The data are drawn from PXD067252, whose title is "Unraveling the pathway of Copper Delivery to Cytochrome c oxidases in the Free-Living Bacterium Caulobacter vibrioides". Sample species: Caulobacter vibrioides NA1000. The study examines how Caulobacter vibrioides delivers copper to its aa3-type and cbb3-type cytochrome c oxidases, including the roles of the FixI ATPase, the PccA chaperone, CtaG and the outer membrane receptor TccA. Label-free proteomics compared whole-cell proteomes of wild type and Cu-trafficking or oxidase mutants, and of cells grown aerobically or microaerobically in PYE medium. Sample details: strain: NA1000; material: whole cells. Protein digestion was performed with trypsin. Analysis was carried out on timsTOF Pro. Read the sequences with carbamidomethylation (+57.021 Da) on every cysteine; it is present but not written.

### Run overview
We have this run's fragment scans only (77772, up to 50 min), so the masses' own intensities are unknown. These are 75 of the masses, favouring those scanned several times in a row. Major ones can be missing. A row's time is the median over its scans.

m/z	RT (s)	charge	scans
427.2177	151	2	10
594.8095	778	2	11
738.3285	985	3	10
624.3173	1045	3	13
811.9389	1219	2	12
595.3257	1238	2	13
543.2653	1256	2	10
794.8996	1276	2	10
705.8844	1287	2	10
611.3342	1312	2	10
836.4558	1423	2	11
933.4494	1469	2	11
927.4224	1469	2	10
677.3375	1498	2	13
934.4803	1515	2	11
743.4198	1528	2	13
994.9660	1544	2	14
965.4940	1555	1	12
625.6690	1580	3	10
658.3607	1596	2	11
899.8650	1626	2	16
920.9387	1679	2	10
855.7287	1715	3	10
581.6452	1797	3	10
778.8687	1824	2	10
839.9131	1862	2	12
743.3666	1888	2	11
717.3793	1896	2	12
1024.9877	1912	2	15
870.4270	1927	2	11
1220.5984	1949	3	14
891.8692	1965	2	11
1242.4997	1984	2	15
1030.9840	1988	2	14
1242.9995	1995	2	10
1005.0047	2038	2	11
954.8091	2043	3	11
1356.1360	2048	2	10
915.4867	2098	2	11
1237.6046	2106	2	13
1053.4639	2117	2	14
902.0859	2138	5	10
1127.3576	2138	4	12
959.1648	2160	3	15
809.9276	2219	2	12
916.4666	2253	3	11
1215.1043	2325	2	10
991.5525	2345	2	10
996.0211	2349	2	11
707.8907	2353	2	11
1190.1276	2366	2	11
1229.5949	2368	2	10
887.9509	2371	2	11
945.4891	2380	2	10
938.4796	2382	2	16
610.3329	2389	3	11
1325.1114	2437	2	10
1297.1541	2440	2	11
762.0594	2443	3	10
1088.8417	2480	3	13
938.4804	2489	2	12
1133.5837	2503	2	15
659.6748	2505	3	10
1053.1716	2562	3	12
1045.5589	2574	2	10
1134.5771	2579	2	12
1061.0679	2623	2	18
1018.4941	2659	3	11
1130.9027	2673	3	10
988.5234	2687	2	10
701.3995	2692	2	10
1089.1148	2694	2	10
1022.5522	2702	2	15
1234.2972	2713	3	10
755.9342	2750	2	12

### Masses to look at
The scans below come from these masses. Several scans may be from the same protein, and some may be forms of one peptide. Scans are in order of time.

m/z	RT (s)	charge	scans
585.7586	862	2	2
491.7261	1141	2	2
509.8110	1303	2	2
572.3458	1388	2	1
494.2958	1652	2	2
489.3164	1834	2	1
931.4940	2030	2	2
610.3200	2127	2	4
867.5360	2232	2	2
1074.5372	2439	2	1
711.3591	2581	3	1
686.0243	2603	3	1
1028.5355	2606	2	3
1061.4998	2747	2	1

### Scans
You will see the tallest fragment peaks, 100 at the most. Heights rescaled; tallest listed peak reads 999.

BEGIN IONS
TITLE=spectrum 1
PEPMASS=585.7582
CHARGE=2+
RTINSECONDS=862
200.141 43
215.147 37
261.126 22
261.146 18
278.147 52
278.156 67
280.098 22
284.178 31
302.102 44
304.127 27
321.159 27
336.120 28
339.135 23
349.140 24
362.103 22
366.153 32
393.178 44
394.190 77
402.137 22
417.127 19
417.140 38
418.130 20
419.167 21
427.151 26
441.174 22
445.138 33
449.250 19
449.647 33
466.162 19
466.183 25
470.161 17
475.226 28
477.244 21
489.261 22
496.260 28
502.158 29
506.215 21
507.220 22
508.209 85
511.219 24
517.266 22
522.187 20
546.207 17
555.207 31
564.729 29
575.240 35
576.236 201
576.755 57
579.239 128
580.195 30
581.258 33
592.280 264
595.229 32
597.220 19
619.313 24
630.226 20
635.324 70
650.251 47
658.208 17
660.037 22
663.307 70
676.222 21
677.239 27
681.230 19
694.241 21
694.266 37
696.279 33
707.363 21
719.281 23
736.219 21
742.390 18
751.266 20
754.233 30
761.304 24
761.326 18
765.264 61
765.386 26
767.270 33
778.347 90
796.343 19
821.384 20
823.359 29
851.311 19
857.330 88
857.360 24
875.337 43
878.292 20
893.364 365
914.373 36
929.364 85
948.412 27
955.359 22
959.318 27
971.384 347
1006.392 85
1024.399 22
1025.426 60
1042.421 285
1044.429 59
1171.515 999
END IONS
Best candidate: KAGGYDADDMK
Match probability: 0.99
From: Nucleotidyltransferase family protein (CCNA_01210, A0A0H3C7D9)
Peak assignments: 278.156 = y2 | 393.178 = y3 | 508.209 = y4 | 579.239 = y5 | 694.266 = y6 | 857.330 = y7 | 914.373 = y8 | 971.384 = y9 | 1042.421 = y10 | 200.141 = b2 | 477.244 = b5 | 592.280 = b6 | 663.307 = b7 | 778.347 = b8 | 893.364 = b9 | 1024.399 = b10 | 261.126 = y2-17 | 677.239 = y6-17 | 575.240 = b6-17 | 761.304 = b8-17 | 875.337 = b9-18 | 1006.392 = b10-18 | 449.250 = a5 | 576.755 = parent-18^2 | 336.120 = internal-GYD | 362.103 = internal-DDM | 417.127 = internal-DADD

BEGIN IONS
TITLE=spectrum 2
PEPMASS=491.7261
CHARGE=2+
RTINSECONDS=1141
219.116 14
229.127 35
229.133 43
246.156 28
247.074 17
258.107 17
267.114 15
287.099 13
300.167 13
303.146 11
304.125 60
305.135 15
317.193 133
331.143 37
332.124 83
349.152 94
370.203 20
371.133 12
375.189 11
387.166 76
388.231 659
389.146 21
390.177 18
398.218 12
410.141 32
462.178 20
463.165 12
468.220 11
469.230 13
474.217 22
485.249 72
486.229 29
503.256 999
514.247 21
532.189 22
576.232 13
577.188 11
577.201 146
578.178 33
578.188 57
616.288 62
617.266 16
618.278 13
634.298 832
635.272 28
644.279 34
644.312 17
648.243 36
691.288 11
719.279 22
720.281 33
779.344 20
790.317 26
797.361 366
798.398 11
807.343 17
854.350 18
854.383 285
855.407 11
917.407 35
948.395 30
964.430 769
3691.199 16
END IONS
Best candidate: QGYMDAAAR
Match probability: 0.99
From: chorismate mutase (CCNA_01173, A0A0H3C6N4)
Peak assignments: 246.156 = y2 | 317.193 = y3 | 388.231 = y4 | 503.256 = y5 | 634.298 = y6 | 797.361 = y7 | 854.383 = y8 | 349.152 = b3 | 229.127 = y2-17 | 300.167 = y3-17 | 485.249 = y5-18 | 486.229 = y5-17 | 616.288 = y6-18 | 617.266 = y6-17 | 779.344 = y7-18 | 390.177 = y7-18^2 | 331.143 = b3-18 | 332.124 = b3-17 | 462.178 = b4-18 | 463.165 = b4-17 | 578.188 = b5-17 | 648.243 = b6-18 | 719.279 = b7-18 | 790.317 = b8-18 | 247.074 = internal-MD | 258.107 = internal-DAA | 389.146 = internal-MDAA | 410.141 = internal-YMD

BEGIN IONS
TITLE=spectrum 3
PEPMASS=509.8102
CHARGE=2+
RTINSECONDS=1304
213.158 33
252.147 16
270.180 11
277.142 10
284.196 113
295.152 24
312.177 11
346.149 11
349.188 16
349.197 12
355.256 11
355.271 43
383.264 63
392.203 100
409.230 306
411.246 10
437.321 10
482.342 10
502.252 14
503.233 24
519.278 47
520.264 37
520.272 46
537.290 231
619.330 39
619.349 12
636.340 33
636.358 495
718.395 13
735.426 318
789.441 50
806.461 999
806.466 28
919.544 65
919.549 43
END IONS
Best candidate: VIAVVQPHR
Match probability: 0.99
From: UDP-N-acetylmuramate--L-alanine ligase (murC, B8H086)
Peak assignments: 312.177 = y2 | 409.230 = y3 | 537.290 = y4 | 636.358 = y5 | 735.426 = y6 | 806.461 = y7 | 919.549 = y8 | 213.158 = b2 | 284.196 = b3 | 383.264 = b4 | 295.152 = y2-17 | 392.203 = y3-17 | 519.278 = y4-18 | 520.264 = y4-17 | 619.330 = y5-17 | 718.395 = y6-17 | 789.441 = y7-17 | 355.271 = a4 | 270.180 = internal-AVV

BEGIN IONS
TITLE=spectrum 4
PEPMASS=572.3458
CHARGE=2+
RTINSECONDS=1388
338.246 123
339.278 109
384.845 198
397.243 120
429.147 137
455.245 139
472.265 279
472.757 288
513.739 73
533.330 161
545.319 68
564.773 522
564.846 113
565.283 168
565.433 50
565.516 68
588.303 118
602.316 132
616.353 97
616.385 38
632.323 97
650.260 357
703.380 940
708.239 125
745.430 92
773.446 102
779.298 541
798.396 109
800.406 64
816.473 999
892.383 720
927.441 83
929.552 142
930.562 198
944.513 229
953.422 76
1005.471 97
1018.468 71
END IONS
Best candidate: TLILSAGQGKR
Match probability: 0.99
From: Nucleotidyltransferase family protein (CCNA_01210, A0A0H3C7D9)
Peak assignments: 545.319 = y5 | 616.353 = y6 | 703.380 = y7 | 816.473 = y8 | 929.552 = y9

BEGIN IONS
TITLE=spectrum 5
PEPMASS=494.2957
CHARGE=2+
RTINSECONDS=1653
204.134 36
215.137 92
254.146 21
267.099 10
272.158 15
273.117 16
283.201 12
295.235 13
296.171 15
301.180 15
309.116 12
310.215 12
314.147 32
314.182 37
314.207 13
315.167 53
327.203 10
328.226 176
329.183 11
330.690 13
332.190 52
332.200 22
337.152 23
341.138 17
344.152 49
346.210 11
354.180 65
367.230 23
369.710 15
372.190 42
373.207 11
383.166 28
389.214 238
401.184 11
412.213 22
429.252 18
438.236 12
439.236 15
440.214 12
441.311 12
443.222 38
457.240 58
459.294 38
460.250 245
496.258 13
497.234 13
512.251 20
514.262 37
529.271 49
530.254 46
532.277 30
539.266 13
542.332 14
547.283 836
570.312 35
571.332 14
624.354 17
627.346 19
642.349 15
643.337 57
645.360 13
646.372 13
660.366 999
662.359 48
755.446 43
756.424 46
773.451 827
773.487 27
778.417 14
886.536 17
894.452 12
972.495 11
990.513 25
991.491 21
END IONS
Against scan 4, this peptide measures about 156.10 Da lighter. Moved by the same mass: that scan's y5 to 389.214 (y4 here), y6 to 460.250 (y5 here), y7 to 547.283 (y6 here), y8 to 660.366 (y7 here), y9 to 773.451 (y8 here).
Best candidate: TLILSAGQGK
Match probability: 0.99
From: Nucleotidyltransferase family protein (CCNA_01210, A0A0H3C7D9)
Peak assignments: 204.134 = y2 | 332.190 = y3 | 389.214 = y4 | 460.250 = y5 | 547.283 = y6 | 660.366 = y7 | 330.690 = y7^2 | 773.451 = y8 | 886.536 = y9 | 215.137 = b2 | 328.226 = b3 | 441.311 = b4 | 314.182 = y3-18 | 315.167 = y3-17 | 372.190 = y4-17 | 443.222 = y5-17 | 529.271 = y6-18 | 530.254 = y6-17 | 642.349 = y7-18 | 643.337 = y7-17 | 755.446 = y8-18 | 756.424 = y8-17 | 310.215 = b3-18 | 272.158 = internal-LSA | 314.147 = internal-AGQG | 314.207 = internal-ILS | 329.183 = internal-LSAG

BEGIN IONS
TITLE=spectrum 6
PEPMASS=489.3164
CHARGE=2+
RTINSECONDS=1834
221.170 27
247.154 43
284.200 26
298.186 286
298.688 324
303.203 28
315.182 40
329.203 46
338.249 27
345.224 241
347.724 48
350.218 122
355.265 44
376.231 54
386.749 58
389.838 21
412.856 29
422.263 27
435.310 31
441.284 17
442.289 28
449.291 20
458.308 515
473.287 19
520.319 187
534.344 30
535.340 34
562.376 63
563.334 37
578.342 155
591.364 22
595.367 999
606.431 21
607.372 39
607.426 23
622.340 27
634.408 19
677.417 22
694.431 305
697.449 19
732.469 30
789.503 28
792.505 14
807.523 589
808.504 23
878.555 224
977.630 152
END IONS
Best candidate: VALVHLVAR
Match probability: 0.99
From: Leucyl/phenylalanyl-tRNA--protein transferase (aat, B8GWN5)
Peak assignments: 345.224 = y3 | 458.308 = y4 | 595.367 = y5 | 298.186 = y5^2 | 694.431 = y6 | 347.724 = y6^2 | 807.523 = y7 | 878.555 = y8 | 284.200 = b3 | 520.319 = b5 | 732.469 = b7 | 441.284 = y4-17 | 578.342 = y5-17 | 677.417 = y6-17 | 977.630 = parent | 350.218 = internal-LVH

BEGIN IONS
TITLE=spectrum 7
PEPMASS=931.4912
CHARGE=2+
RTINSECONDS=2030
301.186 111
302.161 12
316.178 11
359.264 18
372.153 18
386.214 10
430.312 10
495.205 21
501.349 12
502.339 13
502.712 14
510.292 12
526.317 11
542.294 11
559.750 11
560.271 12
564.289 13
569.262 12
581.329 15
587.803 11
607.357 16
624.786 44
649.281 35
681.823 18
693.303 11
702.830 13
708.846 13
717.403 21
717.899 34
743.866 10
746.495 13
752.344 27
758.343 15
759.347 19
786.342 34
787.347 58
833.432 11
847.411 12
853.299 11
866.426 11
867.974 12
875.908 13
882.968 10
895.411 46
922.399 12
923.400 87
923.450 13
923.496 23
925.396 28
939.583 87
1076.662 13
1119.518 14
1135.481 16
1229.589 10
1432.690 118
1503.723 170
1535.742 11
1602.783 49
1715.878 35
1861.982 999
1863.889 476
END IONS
Best candidate: VVDDYGHHPVEIAAVLK
Match probability: 0.99
From: UDP-N-acetylmuramate--L-alanine ligase (murC, B8H086)
Peak assignments: 359.264 = y3 | 501.349 = y5 | 939.583 = y9 | 1076.662 = y10 | 607.357 = y11^2 | 717.403 = y13^2 | 649.281 = b6 | 786.342 = b7 | 923.400 = b8 | 1119.518 = b10 | 560.271 = b10^2 | 624.786 = b11^2 | 1432.690 = b13 | 1503.723 = b14 | 1602.783 = b15 | 1715.878 = b16 | 758.343 = a7 | 895.411 = a8 | 1861.982 = parent | 510.292 = internal-PVEIA | 581.329 = internal-PVEIAA | 717.899 = y13^2+i

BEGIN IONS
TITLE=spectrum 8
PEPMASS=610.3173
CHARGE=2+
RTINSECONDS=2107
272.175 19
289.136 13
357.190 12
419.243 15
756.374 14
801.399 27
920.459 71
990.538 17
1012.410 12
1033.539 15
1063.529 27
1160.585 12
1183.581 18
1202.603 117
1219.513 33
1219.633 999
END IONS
Best candidate: RAEMLAELMR
Match probability: 0.90
From: UDP-N-acetylmuramate--L-alanine ligase (murC, B8H086)
Peak assignments: 419.243 = y3 | 1063.529 = y9 | 357.190 = b3 | 801.399 = b7 | 289.136 = y2-17 | 1219.633 = parent

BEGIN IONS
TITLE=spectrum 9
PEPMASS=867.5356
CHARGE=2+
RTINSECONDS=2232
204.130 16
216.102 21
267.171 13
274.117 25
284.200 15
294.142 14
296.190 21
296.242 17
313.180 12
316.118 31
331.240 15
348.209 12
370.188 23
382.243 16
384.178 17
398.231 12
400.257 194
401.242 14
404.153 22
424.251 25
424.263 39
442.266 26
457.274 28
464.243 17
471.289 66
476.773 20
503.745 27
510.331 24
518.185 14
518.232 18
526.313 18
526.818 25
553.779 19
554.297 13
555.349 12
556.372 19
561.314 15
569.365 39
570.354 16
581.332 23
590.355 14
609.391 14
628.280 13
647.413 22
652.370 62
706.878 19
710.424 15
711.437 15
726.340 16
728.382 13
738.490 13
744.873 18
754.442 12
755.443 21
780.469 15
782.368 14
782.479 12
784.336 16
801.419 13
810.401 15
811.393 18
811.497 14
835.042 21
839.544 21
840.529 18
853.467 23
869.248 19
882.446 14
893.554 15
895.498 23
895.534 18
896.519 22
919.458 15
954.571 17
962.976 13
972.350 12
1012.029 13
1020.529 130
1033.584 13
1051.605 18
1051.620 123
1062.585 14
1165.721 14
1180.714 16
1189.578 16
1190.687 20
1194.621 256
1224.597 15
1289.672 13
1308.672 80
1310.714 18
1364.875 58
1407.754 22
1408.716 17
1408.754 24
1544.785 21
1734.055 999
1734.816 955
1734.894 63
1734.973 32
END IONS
Best candidate: unassigned

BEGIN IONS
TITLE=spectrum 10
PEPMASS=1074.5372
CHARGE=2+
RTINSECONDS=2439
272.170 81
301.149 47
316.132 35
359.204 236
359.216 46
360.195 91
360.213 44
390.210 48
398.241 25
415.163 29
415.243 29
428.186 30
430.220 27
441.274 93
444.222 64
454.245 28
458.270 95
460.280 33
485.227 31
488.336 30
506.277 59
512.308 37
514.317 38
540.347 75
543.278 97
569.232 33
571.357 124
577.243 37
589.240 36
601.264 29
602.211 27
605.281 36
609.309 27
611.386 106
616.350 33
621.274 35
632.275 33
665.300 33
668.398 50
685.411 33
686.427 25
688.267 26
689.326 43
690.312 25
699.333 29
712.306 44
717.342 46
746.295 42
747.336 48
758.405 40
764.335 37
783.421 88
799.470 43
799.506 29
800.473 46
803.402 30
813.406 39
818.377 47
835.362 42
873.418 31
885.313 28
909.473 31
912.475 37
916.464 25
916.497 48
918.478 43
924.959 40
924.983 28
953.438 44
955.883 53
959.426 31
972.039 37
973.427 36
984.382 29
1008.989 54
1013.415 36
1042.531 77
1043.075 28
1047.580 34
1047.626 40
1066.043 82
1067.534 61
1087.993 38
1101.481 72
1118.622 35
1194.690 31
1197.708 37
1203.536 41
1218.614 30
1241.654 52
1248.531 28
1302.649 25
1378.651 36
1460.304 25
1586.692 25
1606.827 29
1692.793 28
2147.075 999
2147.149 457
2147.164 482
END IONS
Best candidate: VSNIEM(ox)GPEGATFDIIVSPR
Match probability: 0.99
From: UDP-N-acetylmuramate--L-alanine ligase (murC, B8H086)
Peak assignments: 272.170 = y2 | 359.204 = y3 | 458.270 = y4 | 571.357 = y5 | 799.470 = y7 | 1047.580 = y9 | 1118.622 = y10 | 803.402 = y15^2 | 301.149 = b3 | 543.278 = b5 | 690.312 = b6 | 747.336 = b7 | 973.427 = b9 | 1101.481 = b11 | 1013.415 = b10-17 | 1042.531 = parent-64^2

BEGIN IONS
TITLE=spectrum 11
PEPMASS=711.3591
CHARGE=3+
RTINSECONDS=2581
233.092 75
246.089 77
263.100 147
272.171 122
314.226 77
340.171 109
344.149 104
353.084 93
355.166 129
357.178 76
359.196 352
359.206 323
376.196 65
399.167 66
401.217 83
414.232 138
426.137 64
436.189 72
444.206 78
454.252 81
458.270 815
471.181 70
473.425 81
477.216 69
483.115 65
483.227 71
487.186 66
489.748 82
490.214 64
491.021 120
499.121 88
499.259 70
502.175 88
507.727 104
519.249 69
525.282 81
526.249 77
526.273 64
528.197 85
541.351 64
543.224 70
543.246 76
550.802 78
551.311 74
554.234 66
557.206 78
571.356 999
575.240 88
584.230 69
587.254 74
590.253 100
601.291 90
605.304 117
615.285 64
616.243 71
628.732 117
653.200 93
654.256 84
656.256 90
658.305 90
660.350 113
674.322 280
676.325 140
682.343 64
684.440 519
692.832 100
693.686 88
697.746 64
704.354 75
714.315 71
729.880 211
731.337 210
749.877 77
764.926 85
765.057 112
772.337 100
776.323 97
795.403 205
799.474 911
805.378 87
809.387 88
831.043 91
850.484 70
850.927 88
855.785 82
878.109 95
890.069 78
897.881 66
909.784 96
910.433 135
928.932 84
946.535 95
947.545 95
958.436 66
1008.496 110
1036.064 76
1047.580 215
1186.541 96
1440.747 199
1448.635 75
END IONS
Against scan 10, the neutral mass is about 16.00 Da lighter. Shared peaks include that scan's y2, y3, y4, y5, y7 and y9. Moved by the same mass, divided by the ion's charge: that scan's b6 to 674.322, b7 to 731.337, y15^2 to 795.403.
Best candidate: VSNIEMGPEGATFDIIVSPR
Match probability: 0.99
From: UDP-N-acetylmuramate--L-alanine ligase (murC, B8H086)
Peak assignments: 272.171 = y2 | 359.206 = y3 | 458.270 = y4 | 571.356 = y5 | 684.440 = y6 | 799.474 = y7 | 946.535 = y8 | 1047.580 = y9 | 729.880 = y14^2 | 795.403 = y15^2 | 414.232 = b4 | 674.322 = b6 | 731.337 = b7 | 1186.541 = b12 | 1448.635 = b14 | 550.802 = y10-18^2 | 1440.747 = y14-18 | 850.927 = y16-18^2 | 1008.496 = y19-17^2 | 526.249 = b5-17 | 714.315 = b7-17 | 263.100 = internal-FD | 357.178 = internal-NIE | 444.206 = internal-SNIE | 947.545 = y8+i

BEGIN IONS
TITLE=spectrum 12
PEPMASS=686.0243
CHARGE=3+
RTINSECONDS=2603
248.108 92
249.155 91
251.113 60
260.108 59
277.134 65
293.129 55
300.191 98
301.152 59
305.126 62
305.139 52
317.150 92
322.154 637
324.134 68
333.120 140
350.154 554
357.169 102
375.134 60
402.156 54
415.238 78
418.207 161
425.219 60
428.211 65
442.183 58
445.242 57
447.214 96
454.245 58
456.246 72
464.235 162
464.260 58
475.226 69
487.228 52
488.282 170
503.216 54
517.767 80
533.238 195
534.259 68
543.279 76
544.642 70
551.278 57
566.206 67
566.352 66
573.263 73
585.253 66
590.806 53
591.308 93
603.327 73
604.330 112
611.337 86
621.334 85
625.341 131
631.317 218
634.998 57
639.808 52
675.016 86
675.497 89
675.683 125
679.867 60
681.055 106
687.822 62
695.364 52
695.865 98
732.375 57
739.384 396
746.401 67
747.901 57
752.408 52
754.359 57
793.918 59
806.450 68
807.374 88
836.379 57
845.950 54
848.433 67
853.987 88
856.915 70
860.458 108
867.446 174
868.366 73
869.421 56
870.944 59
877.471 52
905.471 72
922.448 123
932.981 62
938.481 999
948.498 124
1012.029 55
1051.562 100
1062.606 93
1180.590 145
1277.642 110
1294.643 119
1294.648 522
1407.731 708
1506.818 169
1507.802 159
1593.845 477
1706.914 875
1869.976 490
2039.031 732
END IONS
Best candidate: WYLSVINEIAQNHDVVR
Match probability: 0.99
From: Nucleotidyltransferase family protein (CCNA_01210, A0A0H3C7D9)
Peak assignments: 488.282 = y4 | 625.341 = y5 | 739.384 = y6 | 867.446 = y7 | 938.481 = y8 | 1051.562 = y9 | 590.806 = y10^2 | 1294.648 = y11 | 1407.731 = y12 | 1593.845 = y14 | 1706.914 = y15 | 1869.976 = y16 | 425.219 = y7-18^2 | 517.767 = y9-17^2 | 695.364 = y12-18^2 | 631.317 = b5-18 | 322.154 = a2 | 300.191 = internal-LSV | 428.211 = internal-NEIA | 456.246 = internal-VINE

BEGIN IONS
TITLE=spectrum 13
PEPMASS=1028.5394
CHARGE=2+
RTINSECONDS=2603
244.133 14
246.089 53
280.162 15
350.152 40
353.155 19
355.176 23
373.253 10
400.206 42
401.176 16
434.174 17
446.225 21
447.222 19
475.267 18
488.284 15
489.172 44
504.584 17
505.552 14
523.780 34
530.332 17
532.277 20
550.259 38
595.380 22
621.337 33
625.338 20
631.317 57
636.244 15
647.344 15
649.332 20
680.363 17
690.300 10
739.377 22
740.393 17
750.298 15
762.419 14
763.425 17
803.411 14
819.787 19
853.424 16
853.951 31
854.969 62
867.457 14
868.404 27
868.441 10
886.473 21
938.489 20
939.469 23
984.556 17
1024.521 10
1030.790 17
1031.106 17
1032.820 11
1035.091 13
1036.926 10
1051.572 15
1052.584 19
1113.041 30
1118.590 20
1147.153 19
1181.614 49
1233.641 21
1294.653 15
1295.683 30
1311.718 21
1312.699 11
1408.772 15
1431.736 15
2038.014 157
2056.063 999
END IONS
Same neutral mass as scan 12, at another charge and at about the same time. The peaks in common include that scan's y4, y5, y6, y7, y8, y9 and y11.
Best candidate: WYLSVINEIAQNHDVVR
Match probability: 0.90
From: Nucleotidyltransferase family protein (CCNA_01210, A0A0H3C7D9)
Peak assignments: 373.253 = y3 | 488.284 = y4 | 625.338 = y5 | 739.377 = y6 | 867.457 = y7 | 938.489 = y8 | 1051.572 = y9 | 1294.653 = y11 | 853.951 = y15^2 | 350.152 = b2 | 550.259 = b4 | 649.332 = b5 | 762.419 = b6 | 1118.590 = b9 | 1431.736 = b12 | 631.317 = b5-18 | 621.337 = a5 | 2056.063 = parent | 1052.584 = y9+i

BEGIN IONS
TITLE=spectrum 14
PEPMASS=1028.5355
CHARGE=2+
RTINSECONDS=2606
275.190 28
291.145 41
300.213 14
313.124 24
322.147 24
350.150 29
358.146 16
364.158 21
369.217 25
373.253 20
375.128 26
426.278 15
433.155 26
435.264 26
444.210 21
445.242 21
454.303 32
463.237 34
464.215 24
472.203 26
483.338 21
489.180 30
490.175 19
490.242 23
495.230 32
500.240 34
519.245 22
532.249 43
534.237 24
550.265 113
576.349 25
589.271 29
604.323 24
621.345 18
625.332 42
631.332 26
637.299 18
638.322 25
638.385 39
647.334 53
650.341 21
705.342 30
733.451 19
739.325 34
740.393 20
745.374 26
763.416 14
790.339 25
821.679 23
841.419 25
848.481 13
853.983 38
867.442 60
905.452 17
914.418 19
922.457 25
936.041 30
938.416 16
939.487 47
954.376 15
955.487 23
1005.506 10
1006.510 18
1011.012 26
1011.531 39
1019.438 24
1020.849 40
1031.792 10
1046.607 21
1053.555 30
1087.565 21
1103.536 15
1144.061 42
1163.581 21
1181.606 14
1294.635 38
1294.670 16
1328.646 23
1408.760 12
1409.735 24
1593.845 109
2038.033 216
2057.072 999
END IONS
The same neutral mass as scan 12, at another charge and at about the same time. The peaks in common include that scan's y5, y7, y11 and y14.
Best candidate: WYLSVINEIAQNHDVVR
Match probability: 0.99
From: Nucleotidyltransferase family protein (CCNA_01210, A0A0H3C7D9)
Peak assignments: 373.253 = y3 | 625.332 = y5 | 867.442 = y7 | 1294.635 = y11 | 1593.845 = y14 | 350.150 = b2 | 463.237 = b3 | 550.265 = b4 | 1005.506 = b8 | 1163.581 = y10-17 | 532.249 = b4-18 | 631.332 = b5-18

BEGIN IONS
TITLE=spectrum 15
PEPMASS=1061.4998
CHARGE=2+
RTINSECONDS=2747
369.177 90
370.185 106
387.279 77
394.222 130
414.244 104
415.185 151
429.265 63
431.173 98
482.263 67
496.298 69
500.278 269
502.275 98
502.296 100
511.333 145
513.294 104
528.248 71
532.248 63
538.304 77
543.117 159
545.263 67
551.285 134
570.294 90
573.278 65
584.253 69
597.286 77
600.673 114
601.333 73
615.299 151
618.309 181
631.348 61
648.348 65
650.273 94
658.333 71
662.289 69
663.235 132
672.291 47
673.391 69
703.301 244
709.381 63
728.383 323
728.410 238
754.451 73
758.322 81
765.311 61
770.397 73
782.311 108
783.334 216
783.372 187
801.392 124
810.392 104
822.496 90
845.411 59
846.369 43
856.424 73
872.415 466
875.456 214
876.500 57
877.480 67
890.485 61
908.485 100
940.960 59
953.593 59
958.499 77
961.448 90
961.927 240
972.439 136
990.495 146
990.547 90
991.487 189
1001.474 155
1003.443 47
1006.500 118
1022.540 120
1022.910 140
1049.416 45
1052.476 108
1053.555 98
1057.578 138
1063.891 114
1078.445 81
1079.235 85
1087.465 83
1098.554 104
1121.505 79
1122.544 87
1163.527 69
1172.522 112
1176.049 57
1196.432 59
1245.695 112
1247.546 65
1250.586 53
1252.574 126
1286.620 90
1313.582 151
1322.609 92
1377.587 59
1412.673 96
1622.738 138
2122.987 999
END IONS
Best candidate: SIEGLDWAEMDFPEDLVR
Match probability: 0.99
From: Nucleotidyltransferase family protein (CCNA_01210, A0A0H3C7D9)
Peak assignments: 387.279 = y3 | 502.296 = y4 | 631.348 = y5 | 728.383 = y6 | 875.456 = y7 | 990.495 = y8 | 1250.586 = y10 | 1622.738 = y13 | 961.448 = y16^2 | 500.278 = b5 | 615.299 = b6 | 801.392 = b7 | 872.415 = b8 | 1001.474 = b9 | 1247.546 = b11 | 369.177 = b4-18 | 482.263 = b5-18 | 597.286 = b6-18 | 783.372 = b7-18 | 1052.476 = parent-18^2 | 415.185 = internal-EGLD

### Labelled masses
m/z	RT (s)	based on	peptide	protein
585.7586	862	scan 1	KAGGYDADDMK	Nucleotidyltransferase family protein (A0A0H3C7D9)
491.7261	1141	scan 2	QGYMDAAAR	chorismate mutase (A0A0H3C6N4)
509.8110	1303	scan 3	VIAVVQPHR	murC
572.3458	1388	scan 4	TLILSAGQGKR	Nucleotidyltransferase family protein (A0A0H3C7D9)
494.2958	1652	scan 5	TLILSAGQGK	Nucleotidyltransferase family protein (A0A0H3C7D9)
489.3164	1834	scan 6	VALVHLVAR	aat
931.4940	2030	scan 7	VVDDYGHHPVEIAAVLK	murC
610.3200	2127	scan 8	RAEMLAELMR	murC
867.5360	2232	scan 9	unlabelled	-
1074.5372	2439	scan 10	VSNIEM(ox)GPEGATFDIIVSPR	murC
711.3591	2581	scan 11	VSNIEMGPEGATFDIIVSPR	murC
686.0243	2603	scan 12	WYLSVINEIAQNHDVVR	Nucleotidyltransferase family protein (A0A0H3C7D9)
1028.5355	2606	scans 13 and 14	WYLSVINEIAQNHDVVR	Nucleotidyltransferase family protein (A0A0H3C7D9)
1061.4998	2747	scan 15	SIEGLDWAEMDFPEDLVR	Nucleotidyltransferase family protein (A0A0H3C7D9)

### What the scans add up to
- Scans 1, 4, 5, 12, 13, 14 and 15: 5 peptides of Nucleotidyltransferase family protein (CCNA_01210, A0A0H3C7D9). These scans cover residues 6-16, 138-148, 201-217 and 220-237 of its 253 residues.
- Scans 3, 7, 8, 10 and 11: 4 peptides of UDP-N-acetylmuramate--L-alanine ligase (murC, B8H086). These scans cover residues 101-110, 253-272, 337-353 and 364-372 of its 473 residues.